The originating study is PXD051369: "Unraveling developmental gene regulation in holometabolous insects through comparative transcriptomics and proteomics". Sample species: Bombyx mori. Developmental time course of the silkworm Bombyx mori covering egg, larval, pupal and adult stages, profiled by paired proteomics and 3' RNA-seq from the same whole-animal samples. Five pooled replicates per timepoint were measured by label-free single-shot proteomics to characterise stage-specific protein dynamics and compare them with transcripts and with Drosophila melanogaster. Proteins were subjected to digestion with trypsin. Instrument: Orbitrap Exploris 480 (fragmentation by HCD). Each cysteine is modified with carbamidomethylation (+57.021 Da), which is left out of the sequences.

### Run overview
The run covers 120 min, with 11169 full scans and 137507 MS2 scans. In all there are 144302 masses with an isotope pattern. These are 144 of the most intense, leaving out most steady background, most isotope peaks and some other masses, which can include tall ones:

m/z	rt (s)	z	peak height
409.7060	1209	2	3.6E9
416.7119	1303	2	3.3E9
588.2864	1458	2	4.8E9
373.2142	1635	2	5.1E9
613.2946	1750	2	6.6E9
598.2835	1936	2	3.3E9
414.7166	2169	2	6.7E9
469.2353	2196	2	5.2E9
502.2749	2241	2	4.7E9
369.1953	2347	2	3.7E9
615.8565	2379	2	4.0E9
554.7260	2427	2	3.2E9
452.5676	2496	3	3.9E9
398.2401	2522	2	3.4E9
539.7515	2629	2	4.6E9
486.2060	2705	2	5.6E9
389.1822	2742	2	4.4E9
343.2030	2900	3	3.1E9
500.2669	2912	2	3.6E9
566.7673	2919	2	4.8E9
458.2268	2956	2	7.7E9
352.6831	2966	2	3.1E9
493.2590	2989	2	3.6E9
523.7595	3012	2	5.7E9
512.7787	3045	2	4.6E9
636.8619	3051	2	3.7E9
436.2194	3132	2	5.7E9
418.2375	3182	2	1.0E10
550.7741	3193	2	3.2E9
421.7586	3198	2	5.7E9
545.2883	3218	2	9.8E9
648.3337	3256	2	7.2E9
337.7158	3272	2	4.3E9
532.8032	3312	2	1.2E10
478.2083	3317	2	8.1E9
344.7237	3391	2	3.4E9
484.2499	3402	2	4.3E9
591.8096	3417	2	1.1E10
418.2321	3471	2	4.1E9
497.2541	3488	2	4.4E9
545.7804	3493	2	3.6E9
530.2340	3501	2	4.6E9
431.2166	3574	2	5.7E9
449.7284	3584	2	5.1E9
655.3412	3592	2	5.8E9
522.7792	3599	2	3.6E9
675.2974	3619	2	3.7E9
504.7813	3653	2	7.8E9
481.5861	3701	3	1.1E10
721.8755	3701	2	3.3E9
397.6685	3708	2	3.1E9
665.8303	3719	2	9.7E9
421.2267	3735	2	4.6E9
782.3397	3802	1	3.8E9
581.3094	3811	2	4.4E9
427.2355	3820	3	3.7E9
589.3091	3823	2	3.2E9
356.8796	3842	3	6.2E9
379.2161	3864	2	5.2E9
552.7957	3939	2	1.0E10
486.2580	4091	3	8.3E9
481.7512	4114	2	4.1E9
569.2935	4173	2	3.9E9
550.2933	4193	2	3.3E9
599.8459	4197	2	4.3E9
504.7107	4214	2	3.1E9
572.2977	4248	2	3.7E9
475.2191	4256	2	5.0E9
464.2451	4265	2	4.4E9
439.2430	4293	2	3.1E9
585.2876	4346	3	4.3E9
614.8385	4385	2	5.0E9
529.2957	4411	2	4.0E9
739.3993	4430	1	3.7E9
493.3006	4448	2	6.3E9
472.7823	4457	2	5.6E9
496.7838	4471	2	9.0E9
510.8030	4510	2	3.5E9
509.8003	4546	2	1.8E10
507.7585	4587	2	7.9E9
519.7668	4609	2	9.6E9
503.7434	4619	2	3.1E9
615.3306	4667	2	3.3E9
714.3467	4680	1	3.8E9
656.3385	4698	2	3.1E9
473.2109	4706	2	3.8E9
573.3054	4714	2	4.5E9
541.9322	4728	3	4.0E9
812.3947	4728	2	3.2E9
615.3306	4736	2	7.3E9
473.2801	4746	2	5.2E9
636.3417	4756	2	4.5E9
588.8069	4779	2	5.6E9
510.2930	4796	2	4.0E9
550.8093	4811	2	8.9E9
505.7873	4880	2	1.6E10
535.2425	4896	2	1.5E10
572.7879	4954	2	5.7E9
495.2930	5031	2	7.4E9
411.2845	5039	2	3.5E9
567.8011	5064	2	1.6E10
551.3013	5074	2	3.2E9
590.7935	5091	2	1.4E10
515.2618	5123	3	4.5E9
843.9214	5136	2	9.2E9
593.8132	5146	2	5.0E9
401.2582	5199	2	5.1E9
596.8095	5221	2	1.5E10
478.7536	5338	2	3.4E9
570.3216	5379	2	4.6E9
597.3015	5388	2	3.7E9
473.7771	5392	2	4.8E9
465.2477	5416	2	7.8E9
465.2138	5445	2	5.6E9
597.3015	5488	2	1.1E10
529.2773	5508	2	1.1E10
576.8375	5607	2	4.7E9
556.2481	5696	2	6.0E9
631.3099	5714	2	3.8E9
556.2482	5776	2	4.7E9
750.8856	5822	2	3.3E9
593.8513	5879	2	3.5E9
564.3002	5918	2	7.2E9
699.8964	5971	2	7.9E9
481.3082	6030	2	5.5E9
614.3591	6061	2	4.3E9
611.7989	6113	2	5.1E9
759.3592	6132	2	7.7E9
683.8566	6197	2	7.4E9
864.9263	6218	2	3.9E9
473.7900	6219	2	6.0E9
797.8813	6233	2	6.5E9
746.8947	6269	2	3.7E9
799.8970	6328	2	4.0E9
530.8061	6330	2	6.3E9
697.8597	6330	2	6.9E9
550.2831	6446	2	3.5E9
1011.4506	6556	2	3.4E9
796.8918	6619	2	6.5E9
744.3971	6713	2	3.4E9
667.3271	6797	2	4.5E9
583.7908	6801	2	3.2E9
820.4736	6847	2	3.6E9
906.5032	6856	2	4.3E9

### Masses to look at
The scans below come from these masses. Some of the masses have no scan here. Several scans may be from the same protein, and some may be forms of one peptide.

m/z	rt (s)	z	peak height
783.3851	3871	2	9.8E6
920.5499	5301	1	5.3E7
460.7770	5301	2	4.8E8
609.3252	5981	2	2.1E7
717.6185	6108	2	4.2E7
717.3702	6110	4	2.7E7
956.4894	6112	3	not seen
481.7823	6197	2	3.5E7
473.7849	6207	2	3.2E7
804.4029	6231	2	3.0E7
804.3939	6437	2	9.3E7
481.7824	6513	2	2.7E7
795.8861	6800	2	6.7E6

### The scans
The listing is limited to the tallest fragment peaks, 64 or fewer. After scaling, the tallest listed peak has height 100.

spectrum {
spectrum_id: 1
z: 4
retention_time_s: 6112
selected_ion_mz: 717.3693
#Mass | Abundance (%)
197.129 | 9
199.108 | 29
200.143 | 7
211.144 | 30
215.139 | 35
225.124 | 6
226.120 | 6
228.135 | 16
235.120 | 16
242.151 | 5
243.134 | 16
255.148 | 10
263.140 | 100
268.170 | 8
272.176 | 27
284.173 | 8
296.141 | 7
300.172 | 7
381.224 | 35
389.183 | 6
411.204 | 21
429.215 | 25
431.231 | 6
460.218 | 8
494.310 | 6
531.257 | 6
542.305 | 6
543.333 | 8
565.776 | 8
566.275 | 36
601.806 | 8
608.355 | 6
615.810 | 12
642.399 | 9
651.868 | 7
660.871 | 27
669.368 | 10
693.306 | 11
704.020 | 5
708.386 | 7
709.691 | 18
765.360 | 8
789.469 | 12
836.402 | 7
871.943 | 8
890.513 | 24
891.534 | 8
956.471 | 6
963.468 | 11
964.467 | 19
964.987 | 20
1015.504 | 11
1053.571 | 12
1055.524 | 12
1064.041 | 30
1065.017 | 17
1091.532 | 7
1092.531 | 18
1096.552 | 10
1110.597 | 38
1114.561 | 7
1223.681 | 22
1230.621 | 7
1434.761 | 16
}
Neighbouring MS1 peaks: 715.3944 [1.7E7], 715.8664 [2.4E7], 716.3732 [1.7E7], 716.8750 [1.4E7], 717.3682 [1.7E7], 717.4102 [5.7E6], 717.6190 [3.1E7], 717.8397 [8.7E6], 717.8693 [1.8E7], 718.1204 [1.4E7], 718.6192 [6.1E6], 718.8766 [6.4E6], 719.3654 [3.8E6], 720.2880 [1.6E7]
Sequence: EIWLPTPTWGNHPQICNTLNLPHK
Estimated probability: 0.99
Source protein: Aspartate aminotransferase (732869, Q1HQC7)
What each peak is: 381.224 is y3; 215.139 is a2; 1064.041 is y18++; 429.215 is b3; 411.204 is b3-H2O; 964.987 is y16++; 709.691 is y18+++; 1065.017 is b18-NH3++; 1434.761 is y12; 243.134 is b2; 1055.524 is y18-NH3++; 1015.504 is y17++; 1096.552 is y9; 284.173 is y2; 871.943 is y15++; 1114.561 is y19++; 225.124 is b2-H2O; 542.305 is b4; 608.355 is y5; 956.471 is y16-NH3++; 494.310 is y4
Apparently also in the isolation window: LPLGYTFVATVPR [z=2] - 211.144 is b2; 642.399 is y6; 789.469 is y7; 890.513 is y8; 1053.571 is y9; 1110.597 is y10; 1223.681 is y11

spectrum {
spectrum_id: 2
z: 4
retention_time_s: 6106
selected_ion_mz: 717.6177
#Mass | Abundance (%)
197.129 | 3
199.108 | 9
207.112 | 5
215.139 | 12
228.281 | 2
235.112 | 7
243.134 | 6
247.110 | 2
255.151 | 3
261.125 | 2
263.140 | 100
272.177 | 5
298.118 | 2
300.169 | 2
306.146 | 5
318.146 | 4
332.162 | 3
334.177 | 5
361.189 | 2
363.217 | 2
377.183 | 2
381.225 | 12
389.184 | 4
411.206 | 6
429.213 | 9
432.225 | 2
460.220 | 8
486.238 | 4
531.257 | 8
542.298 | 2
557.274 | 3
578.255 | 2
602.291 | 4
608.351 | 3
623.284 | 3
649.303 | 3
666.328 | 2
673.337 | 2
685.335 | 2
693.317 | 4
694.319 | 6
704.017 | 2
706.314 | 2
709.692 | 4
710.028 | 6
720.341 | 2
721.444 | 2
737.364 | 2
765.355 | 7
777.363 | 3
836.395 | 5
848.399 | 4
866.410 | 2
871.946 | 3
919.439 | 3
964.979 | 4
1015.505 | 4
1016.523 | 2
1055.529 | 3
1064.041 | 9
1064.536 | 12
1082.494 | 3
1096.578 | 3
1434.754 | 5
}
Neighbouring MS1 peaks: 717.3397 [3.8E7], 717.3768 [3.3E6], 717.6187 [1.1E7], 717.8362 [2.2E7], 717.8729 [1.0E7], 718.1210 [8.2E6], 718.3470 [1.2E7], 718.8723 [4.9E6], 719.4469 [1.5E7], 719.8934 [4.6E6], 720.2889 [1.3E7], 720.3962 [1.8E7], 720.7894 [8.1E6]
Sequence: EIWLPTPTWGNHPQICNTLNLPHK via the M+1 peak
Estimated probability: 0.99
Source protein: Aspartate aminotransferase (732869, Q1HQC7)
What each peak is: 381.225 is y3; 1064.536 is y18++ iso1; 215.139 is a2; 429.213 is b3; 1064.041 is y18++; 243.134 is b2; 710.028 is y18+++ iso1; 411.206 is b3-H2O; 1434.754 is y12; 964.979 is y16++; 1015.505 is y17++; 486.238 is TPTW internal; 709.692 is y18+++; 871.946 is y15++; 608.351 is y5; 1055.529 is y18-NH3++; 363.217 is y3-H2O; 721.444 is y6; 542.298 is b4

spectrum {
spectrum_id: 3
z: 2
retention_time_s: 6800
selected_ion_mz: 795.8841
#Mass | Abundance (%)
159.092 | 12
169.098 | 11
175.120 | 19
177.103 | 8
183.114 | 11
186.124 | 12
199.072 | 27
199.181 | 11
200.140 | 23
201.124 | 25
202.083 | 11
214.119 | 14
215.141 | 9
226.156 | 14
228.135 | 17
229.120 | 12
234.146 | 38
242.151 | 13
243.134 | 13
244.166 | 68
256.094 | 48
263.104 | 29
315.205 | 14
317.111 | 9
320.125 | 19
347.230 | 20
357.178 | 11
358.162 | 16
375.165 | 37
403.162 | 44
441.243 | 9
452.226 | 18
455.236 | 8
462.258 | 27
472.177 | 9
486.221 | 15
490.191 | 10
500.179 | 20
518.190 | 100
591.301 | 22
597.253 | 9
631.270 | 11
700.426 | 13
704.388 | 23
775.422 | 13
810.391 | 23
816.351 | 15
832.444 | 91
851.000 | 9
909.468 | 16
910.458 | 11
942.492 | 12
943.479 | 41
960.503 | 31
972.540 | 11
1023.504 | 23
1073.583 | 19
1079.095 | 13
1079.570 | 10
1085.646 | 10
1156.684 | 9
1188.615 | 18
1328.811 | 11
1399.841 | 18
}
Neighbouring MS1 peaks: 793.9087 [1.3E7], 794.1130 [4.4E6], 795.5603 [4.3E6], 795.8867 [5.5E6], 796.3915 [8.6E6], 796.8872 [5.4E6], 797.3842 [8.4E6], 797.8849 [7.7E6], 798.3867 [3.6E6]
Sequence: TN[Ammonia-loss]GFDLQGALEDISK
Estimated probability: 0.75
Also possible: something unlisted - 0.25
Source protein: Aspartate aminotransferase (732869, Q1HQC7), if the peptide is right
What each peak is: 518.190 is b5; 832.444 is y8; 256.094 is b3; 403.162 is b4; 943.479 is y9-NH3; 234.146 is y2; 375.165 is a4; 960.503 is y9; 263.104 is FD internal; 462.258 is y4; 199.072 is b2; 201.124 is IS internal; 704.388 is y6; 591.301 is y5; 500.179 is b5-H2O; 347.230 is y3; 1073.583 is y10; 320.125 is GFD internal; 1188.615 is y11; 358.162 is LED internal; 816.351 is b8; 775.422 is y7; 243.134 is LE internal; 242.151 is LQ internal; 942.492 is y9-H2O; 229.120 is DL internal; 183.114 is IS-H2O internal; 631.270 is b6; 357.178 is DLQ internal; 490.191 is a5; 215.141 is LE-CO internal

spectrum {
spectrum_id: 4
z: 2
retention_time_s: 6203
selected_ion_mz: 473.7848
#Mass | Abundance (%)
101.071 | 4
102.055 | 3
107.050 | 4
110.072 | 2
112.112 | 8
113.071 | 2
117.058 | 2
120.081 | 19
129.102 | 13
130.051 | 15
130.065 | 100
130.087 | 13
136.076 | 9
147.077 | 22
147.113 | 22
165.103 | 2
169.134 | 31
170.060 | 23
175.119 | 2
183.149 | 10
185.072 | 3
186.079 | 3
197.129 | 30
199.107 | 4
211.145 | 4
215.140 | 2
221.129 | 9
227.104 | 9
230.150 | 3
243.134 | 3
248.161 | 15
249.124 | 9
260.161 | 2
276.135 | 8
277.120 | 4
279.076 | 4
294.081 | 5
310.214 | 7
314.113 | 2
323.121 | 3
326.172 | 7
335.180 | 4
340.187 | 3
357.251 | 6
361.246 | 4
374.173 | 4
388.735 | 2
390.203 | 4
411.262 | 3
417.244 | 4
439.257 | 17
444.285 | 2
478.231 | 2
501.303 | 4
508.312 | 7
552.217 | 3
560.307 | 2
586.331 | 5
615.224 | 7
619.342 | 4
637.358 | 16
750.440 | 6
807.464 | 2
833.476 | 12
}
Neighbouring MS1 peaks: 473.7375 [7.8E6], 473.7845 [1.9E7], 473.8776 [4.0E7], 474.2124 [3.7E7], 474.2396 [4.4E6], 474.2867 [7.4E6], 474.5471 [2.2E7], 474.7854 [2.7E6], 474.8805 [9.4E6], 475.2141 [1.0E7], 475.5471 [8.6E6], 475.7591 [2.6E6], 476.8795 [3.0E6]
Sequence: [Delta:H(2)C(2)]-LGLEFITK
Estimated probability: 0.85
Also possible: something unlisted - 0.15
Source protein: Aspartate aminotransferase (732869, Q1HQC7)
What each peak is: 169.134 is a2; 197.129 is b2; 147.113 is y1; 120.081 is F immonium; 439.257 is b4; 637.358 is y5; 248.161 is y2; 130.087 is y1-NH3; 129.102 is y1-H2O; 112.112 is a1; 310.214 is b3; 508.312 is y4; 750.440 is y6; 586.331 is b5; 361.246 is y3; 390.203 is LEF internal; 619.342 is y5-H2O; 230.150 is y2-H2O; 411.262 is a4; 102.055 is E immonium; 807.464 is y7

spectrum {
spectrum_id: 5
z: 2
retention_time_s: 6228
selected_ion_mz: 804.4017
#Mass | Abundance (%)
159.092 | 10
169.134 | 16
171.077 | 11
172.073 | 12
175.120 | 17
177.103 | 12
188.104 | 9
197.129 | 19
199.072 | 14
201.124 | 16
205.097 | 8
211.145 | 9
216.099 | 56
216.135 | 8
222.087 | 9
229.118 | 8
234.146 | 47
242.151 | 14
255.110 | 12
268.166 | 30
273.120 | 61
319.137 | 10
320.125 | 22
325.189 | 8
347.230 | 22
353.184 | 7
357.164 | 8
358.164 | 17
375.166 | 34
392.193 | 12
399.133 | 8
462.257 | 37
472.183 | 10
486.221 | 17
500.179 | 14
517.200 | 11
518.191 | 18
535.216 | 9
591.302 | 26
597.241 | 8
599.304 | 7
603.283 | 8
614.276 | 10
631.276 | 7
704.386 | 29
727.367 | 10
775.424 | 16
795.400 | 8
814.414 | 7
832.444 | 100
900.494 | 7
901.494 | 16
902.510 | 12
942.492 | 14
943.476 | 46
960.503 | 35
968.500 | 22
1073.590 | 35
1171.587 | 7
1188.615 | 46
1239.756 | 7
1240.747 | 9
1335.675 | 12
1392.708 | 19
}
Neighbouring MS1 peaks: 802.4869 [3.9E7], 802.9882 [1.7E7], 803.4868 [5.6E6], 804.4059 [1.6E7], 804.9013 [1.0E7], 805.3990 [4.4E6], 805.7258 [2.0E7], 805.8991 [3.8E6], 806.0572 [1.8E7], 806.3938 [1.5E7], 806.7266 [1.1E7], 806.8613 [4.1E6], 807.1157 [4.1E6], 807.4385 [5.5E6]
Sequence: TNGFDLQGALEDISK
Estimated probability: 0.99
Source protein: Aspartate aminotransferase (732869, Q1HQC7)
What each peak is: 832.444 is y8; 273.120 is b3; 216.099 is b2; 234.146 is y2; 1188.615 is y11; 943.476 is y9-NH3; 462.257 is y4; 1073.590 is y10; 960.503 is y9; 704.386 is y6; 591.302 is y5; 320.125 is GFD internal; 347.230 is y3; 1392.708 is y13; 518.191 is b5-NH3; 358.164 is LED internal; 775.424 is y7; 201.124 is IS internal; 199.072 is b2-NH3; 242.151 is LQ internal; 942.492 is y9-H2O; 172.073 is NG internal; 255.110 is b3-H2O; 177.103 is GF-CO internal; 1335.675 is y12; 517.200 is b5-H2O; 535.216 is b5; 188.104 is a2; 229.118 is DL internal; 205.097 is GF internal; 795.400 is parent-H2O++; 216.135 is y2-H2O; 1171.587 is y11-NH3; 631.276 is b6-NH3

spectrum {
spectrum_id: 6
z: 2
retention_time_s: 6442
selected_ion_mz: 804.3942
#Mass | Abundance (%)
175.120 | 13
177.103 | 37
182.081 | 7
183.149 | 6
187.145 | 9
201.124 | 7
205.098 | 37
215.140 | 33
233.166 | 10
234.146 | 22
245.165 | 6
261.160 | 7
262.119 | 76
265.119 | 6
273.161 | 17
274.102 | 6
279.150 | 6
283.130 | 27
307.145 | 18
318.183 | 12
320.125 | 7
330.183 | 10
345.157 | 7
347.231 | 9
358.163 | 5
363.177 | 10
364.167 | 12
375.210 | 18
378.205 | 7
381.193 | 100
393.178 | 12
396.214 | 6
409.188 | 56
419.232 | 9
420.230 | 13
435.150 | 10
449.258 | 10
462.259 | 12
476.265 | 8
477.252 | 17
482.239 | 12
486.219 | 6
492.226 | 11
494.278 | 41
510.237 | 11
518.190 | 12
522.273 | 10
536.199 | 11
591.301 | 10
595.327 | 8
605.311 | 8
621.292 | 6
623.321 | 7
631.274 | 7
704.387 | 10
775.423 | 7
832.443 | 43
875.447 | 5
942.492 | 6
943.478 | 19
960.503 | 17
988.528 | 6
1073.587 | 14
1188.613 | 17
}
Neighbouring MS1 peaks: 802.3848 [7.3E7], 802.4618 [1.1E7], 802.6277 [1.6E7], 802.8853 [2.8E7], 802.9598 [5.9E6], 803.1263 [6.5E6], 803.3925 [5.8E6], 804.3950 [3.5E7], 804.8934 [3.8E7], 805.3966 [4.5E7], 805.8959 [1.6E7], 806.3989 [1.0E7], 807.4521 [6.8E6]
Same precursor as scan 5, but 4 min later. Shared peaks include scan 5's y4, y5, y6, y7, y8, y9, y10 and y11.
Sequence: TNGFDLQGALEDISK
Estimated probability: 0.90
Source protein: Aspartate aminotransferase (732869, Q1HQC7)
What each peak is: 832.443 is y8; 234.146 is y2; 943.478 is y9-NH3; 1188.613 is y11; 960.503 is y9; 1073.587 is y10; 518.190 is b5-NH3; 462.259 is y4; 704.387 is y6; 591.301 is y5; 347.231 is y3; 320.125 is GFD internal; 775.423 is y7; 631.274 is b6-NH3; 942.492 is y9-H2O; 358.163 is LED internal

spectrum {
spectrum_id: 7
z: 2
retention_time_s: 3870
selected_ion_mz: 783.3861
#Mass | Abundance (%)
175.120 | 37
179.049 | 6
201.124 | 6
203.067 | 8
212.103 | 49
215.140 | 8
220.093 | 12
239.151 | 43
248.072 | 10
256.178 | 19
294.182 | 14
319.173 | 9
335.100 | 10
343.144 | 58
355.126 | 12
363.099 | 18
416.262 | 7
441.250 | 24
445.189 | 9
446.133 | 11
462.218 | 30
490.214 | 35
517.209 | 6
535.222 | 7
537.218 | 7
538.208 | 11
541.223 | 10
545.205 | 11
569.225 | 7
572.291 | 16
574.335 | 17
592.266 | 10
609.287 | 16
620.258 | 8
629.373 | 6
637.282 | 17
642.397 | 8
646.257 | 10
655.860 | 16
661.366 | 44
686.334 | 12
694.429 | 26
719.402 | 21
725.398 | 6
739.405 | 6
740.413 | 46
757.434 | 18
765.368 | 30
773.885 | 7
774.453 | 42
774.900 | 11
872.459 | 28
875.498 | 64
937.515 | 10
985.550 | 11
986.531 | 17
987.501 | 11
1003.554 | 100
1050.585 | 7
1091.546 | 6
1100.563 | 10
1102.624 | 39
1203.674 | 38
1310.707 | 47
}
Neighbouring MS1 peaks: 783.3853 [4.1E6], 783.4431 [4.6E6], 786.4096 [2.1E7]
Sequence: SN[Deamidated]CTVQTLSGTGALR
Estimated probability: 0.98
Source protein: Aspartate aminotransferase (732869, Q1HQC7)
What each peak is: 1003.554 is y10; 875.498 is y9; 661.366 is y7; 774.453 is y8; 1102.624 is y11; 1203.674 is y12; 175.120 is y1; 363.099 is b3; 986.531 is y10-NH3; 574.335 is y6; 985.550 is y10-H2O; 446.133 is b4-H2O; 545.205 is b5-H2O; 335.100 is a3; 203.067 is b2; 416.262 is y4

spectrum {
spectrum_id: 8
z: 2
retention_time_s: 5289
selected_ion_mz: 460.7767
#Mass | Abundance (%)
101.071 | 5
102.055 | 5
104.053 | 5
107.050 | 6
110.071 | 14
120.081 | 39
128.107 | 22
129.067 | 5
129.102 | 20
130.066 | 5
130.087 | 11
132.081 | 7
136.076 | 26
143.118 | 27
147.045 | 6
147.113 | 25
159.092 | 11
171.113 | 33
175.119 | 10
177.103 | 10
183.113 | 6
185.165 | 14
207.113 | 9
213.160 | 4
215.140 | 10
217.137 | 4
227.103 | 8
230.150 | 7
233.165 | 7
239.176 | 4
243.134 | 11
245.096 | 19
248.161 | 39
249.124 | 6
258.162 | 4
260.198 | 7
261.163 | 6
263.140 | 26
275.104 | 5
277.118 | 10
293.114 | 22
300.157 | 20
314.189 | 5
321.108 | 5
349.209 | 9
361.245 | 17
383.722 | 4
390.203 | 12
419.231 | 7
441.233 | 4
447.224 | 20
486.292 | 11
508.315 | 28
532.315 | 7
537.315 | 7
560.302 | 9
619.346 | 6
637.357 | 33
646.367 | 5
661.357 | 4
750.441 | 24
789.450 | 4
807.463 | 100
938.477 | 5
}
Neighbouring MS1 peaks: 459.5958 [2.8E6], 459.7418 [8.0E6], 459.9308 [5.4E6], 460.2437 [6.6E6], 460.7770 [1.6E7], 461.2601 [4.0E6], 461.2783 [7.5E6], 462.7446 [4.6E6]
Against scan 4, this peptide measures about 26.02 Da lighter. The peaks in common include scan 4's y1, y2, y3, y4, y5, y6 and y7. Shifted by that mass: scan 4's b2 to 171.113.
Sequence: LGLEFITK
Estimated probability: 0.99
Source protein: Aspartate aminotransferase (732869, Q1HQC7)
What each peak is: 807.463 is y7; 120.081 is F immonium; 248.161 is y2; 637.357 is y5; 171.113 is b2; 508.315 is y4; 143.118 is a2; 147.113 is y1; 750.441 is y6; 447.224 is GLEF internal; 300.157 is GLE internal; 129.102 is y1-H2O; 361.245 is y3; 390.203 is LEF internal; 243.134 is LE internal; 130.087 is y1-NH3; 277.118 is EF internal; 215.140 is IT internal; 233.165 is FI-CO internal; 230.150 is y2-H2O; 261.163 is FI internal; 249.124 is EF-CO internal; 619.346 is y5-H2O; 102.055 is E immonium; 789.450 is y7-H2O

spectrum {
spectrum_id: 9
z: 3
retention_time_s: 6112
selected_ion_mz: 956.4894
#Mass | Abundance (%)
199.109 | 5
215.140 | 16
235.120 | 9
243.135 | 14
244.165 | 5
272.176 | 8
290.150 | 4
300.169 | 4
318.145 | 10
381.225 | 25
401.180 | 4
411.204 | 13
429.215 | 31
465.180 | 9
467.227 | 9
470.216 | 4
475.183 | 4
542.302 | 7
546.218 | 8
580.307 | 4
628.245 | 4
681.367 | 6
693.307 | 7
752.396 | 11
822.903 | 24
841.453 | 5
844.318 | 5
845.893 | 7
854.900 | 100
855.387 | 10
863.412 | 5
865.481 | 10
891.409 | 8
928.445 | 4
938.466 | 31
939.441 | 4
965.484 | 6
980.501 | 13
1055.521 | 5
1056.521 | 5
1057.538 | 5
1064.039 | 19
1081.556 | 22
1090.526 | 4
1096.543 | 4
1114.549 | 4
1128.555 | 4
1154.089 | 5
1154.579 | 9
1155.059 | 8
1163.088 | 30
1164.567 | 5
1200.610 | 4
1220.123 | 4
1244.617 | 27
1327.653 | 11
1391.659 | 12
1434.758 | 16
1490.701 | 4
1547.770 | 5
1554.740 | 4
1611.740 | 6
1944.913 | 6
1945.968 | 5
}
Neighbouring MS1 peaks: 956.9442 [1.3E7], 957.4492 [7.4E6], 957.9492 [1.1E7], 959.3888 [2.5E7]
Sequence: EIWLPTPTWGNHPQICNTLNLPHK via the M+1 peak
Estimated probability: 0.90
Source protein: Aspartate aminotransferase (732869, Q1HQC7)
What each peak is: 429.215 is b3; 1163.088 is y20++; 381.225 is y3; 1064.039 is y18++; 1434.758 is y12; 215.140 is a2; 243.135 is b2; 411.204 is b3-H2O; 1154.579 is y20-NH3++; 542.302 is b4; 1154.089 is y20-H2O++; 1055.521 is y18-NH3++; 1096.543 is y9; 1114.549 is y19++

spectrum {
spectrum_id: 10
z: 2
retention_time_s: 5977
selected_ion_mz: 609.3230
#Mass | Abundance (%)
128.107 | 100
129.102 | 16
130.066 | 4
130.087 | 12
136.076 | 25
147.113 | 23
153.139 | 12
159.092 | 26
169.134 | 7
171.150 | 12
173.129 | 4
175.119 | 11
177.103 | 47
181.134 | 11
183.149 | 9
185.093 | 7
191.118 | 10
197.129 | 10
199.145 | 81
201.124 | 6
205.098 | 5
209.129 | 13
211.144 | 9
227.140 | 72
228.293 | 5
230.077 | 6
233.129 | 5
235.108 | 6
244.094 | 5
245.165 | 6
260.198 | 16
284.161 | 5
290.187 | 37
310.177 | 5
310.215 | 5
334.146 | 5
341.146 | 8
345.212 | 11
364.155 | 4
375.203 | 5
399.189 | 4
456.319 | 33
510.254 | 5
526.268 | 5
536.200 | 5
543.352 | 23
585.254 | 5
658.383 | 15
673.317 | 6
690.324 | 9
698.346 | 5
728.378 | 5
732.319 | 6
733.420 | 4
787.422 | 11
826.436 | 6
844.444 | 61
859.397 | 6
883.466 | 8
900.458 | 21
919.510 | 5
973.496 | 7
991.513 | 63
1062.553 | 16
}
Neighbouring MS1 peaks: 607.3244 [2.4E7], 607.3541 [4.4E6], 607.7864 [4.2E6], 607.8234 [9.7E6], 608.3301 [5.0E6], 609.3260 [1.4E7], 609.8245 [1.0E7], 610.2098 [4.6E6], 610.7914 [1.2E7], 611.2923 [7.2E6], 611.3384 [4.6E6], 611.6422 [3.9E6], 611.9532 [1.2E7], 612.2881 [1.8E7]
Sequence: [Acetyl]-LAFGEDSPVIK
Estimated probability: 0.80
Also possible: something unlisted - 0.20
Source protein: Aspartate aminotransferase (732869, Q1HQC7), if the peptide is right
What each peak is: 128.107 is a1; 199.145 is a2; 227.140 is b2; 991.513 is y9; 844.444 is y8; 177.103 is FG-CO internal; 456.319 is y4; 147.113 is y1; 543.352 is y5; 1062.553 is y10; 260.198 is y2; 129.102 is y1-H2O; 658.383 is y6; 209.129 is b2-H2O; 130.087 is y1-NH3; 787.422 is y7; 197.129 is PV internal; 169.134 is PV-CO internal; 185.093 is SP internal; 973.496 is y9-H2O; 826.436 is y8-H2O; 205.098 is FG internal; 284.161 is SPV internal; 310.215 is PVI internal; 399.189 is DSPV internal

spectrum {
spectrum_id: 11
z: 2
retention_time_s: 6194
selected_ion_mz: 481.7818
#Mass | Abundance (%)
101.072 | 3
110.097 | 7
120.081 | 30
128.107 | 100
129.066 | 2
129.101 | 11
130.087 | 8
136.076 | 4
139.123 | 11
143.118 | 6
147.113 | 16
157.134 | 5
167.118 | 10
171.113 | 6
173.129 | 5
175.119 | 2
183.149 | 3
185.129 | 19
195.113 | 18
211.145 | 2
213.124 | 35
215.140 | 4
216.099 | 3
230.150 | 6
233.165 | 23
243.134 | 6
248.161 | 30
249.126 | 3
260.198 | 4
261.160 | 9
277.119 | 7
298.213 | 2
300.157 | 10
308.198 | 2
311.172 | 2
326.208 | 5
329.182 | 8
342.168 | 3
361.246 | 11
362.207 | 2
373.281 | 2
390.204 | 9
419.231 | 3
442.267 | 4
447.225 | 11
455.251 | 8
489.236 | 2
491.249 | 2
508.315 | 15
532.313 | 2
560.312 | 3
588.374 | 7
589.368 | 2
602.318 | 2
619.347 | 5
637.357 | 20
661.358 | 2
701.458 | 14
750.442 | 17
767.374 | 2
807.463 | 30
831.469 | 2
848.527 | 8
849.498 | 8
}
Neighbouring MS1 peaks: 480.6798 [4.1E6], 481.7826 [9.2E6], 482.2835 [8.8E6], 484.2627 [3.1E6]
Compared with scan 8, this peptide measures about 42.01 Da heavier. Recurring here: scan 8's y1, y2, y3, y4, y5, y6 and y7. Moved by the same mass: scan 8's b2 to 213.124.
Sequence: [Acetyl]-LGLEFITK
Estimated probability: 0.85
Also possible: something unlisted - 0.15
Source protein: Aspartate aminotransferase (732869, Q1HQC7)
What each peak is: 128.107 is a1; 213.124 is b2; 120.081 is F immonium; 807.463 is y7; 248.161 is y2; 233.165 is FI-CO internal; 637.357 is y5; 185.129 is a2; 195.113 is b2-H2O; 750.442 is y6; 147.113 is y1; 508.315 is y4; 361.246 is y3; 447.225 is GLEF internal; 129.101 is y1-H2O; 300.157 is GLE internal; 261.160 is FI internal; 390.204 is LEF internal; 455.251 is b4; 130.087 is y1-NH3; 277.119 is EF internal; 171.113 is GL internal; 243.134 is LE internal; 230.150 is y2-H2O; 143.118 is GL-CO internal; 326.208 is b3; 619.347 is y5-H2O; 215.140 is IT internal; 249.126 is EF-CO internal; 362.207 is FIT internal; 308.198 is b3-H2O; 602.318 is b5; 491.249 is EFIT internal; 298.213 is a3

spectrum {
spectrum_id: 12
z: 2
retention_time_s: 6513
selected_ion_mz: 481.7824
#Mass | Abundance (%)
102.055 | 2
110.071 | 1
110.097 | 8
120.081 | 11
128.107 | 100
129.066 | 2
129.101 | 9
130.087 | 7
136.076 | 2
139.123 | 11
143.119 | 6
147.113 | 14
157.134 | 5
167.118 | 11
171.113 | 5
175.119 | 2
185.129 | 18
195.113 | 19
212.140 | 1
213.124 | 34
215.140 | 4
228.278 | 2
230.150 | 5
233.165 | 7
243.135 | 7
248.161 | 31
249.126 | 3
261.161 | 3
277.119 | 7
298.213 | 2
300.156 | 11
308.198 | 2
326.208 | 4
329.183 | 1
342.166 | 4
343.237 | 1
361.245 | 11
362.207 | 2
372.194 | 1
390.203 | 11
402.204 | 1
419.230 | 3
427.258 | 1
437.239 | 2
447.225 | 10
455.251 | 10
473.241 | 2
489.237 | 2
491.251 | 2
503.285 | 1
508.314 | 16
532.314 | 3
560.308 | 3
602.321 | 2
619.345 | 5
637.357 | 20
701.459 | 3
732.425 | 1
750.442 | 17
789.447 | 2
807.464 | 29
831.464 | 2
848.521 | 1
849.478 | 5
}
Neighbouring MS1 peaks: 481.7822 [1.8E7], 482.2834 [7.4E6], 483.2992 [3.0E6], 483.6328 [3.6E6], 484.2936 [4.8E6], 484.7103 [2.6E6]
Same precursor as scan 11, but 5 min later. The peaks in common include scan 11's b5, y1, y2, y3, y4, y5, y6 and y7.
Sequence: [Acetyl]-LGLEFITK
Estimated probability: 0.80
Also possible: something unlisted - 0.20
Source protein: Aspartate aminotransferase (732869, Q1HQC7), if the peptide is right
What each peak is: 128.107 is a1; 213.124 is b2; 248.161 is y2; 807.464 is y7; 637.357 is y5; 195.113 is b2-H2O; 185.129 is a2; 750.442 is y6; 508.314 is y4; 147.113 is y1; 361.245 is y3; 300.156 is GLE internal; 120.081 is F immonium; 390.203 is LEF internal; 447.225 is GLEF internal; 455.251 is b4; 129.101 is y1-H2O; 130.087 is y1-NH3; 243.135 is LE internal; 233.165 is FI-CO internal; 277.119 is EF internal; 143.119 is GL-CO internal; 619.345 is y5-H2O; 171.113 is GL internal; 230.150 is y2-H2O; 326.208 is b3; 215.140 is IT internal; 261.161 is FI internal; 249.126 is EF-CO internal; 602.321 is b5; 308.198 is b3-H2O; 362.207 is FIT internal; 437.239 is b4-H2O; 789.447 is y7-H2O; 298.213 is a3; 102.055 is E immonium; 491.251 is EFIT internal; 427.258 is a4; 503.285 is LEFI internal; 372.194 is LEF-H2O internal; 732.425 is y6-H2O; 343.237 is y3-H2O

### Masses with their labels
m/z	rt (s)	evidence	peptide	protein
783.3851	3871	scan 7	SN[Deamidated]CTVQTLSGTGALR	Aspartate aminotransferase (Q1HQC7)
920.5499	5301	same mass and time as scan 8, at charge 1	LGLEFITK	Aspartate aminotransferase (Q1HQC7)
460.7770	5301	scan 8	LGLEFITK	Aspartate aminotransferase (Q1HQC7)
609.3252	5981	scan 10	[Acetyl]-LAFGEDSPVIK (uncertain)	Aspartate aminotransferase (Q1HQC7), if the peptide is right
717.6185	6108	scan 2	EIWLPTPTWGNHPQICNTLNLPHK via the M+1 peak	Aspartate aminotransferase (Q1HQC7)
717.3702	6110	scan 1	EIWLPTPTWGNHPQICNTLNLPHK	Aspartate aminotransferase (Q1HQC7)
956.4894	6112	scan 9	EIWLPTPTWGNHPQICNTLNLPHK via the M+1 peak	Aspartate aminotransferase (Q1HQC7)
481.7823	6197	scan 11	[Acetyl]-LGLEFITK	Aspartate aminotransferase (Q1HQC7)
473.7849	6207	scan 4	[Delta:H(2)C(2)]-LGLEFITK	Aspartate aminotransferase (Q1HQC7)
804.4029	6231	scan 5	TNGFDLQGALEDISK	Aspartate aminotransferase (Q1HQC7)
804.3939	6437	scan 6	TNGFDLQGALEDISK	Aspartate aminotransferase (Q1HQC7)
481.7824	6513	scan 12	[Acetyl]-LGLEFITK (uncertain)	Aspartate aminotransferase (Q1HQC7), if the peptide is right
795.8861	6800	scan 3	TN[Ammonia-loss]GFDLQGALEDISK (uncertain)	Aspartate aminotransferase (Q1HQC7), if the peptide is right

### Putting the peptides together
- Scans 1, 2, 4, 5, 6, 7, 8, 9 and 11: 4 peptides of Aspartate aminotransferase (732869, Q1HQC7). These scans cover residues 126-148, 155-178 and 187-201 of its 431 residues. Scans 3, 10 and 12 may belong here too.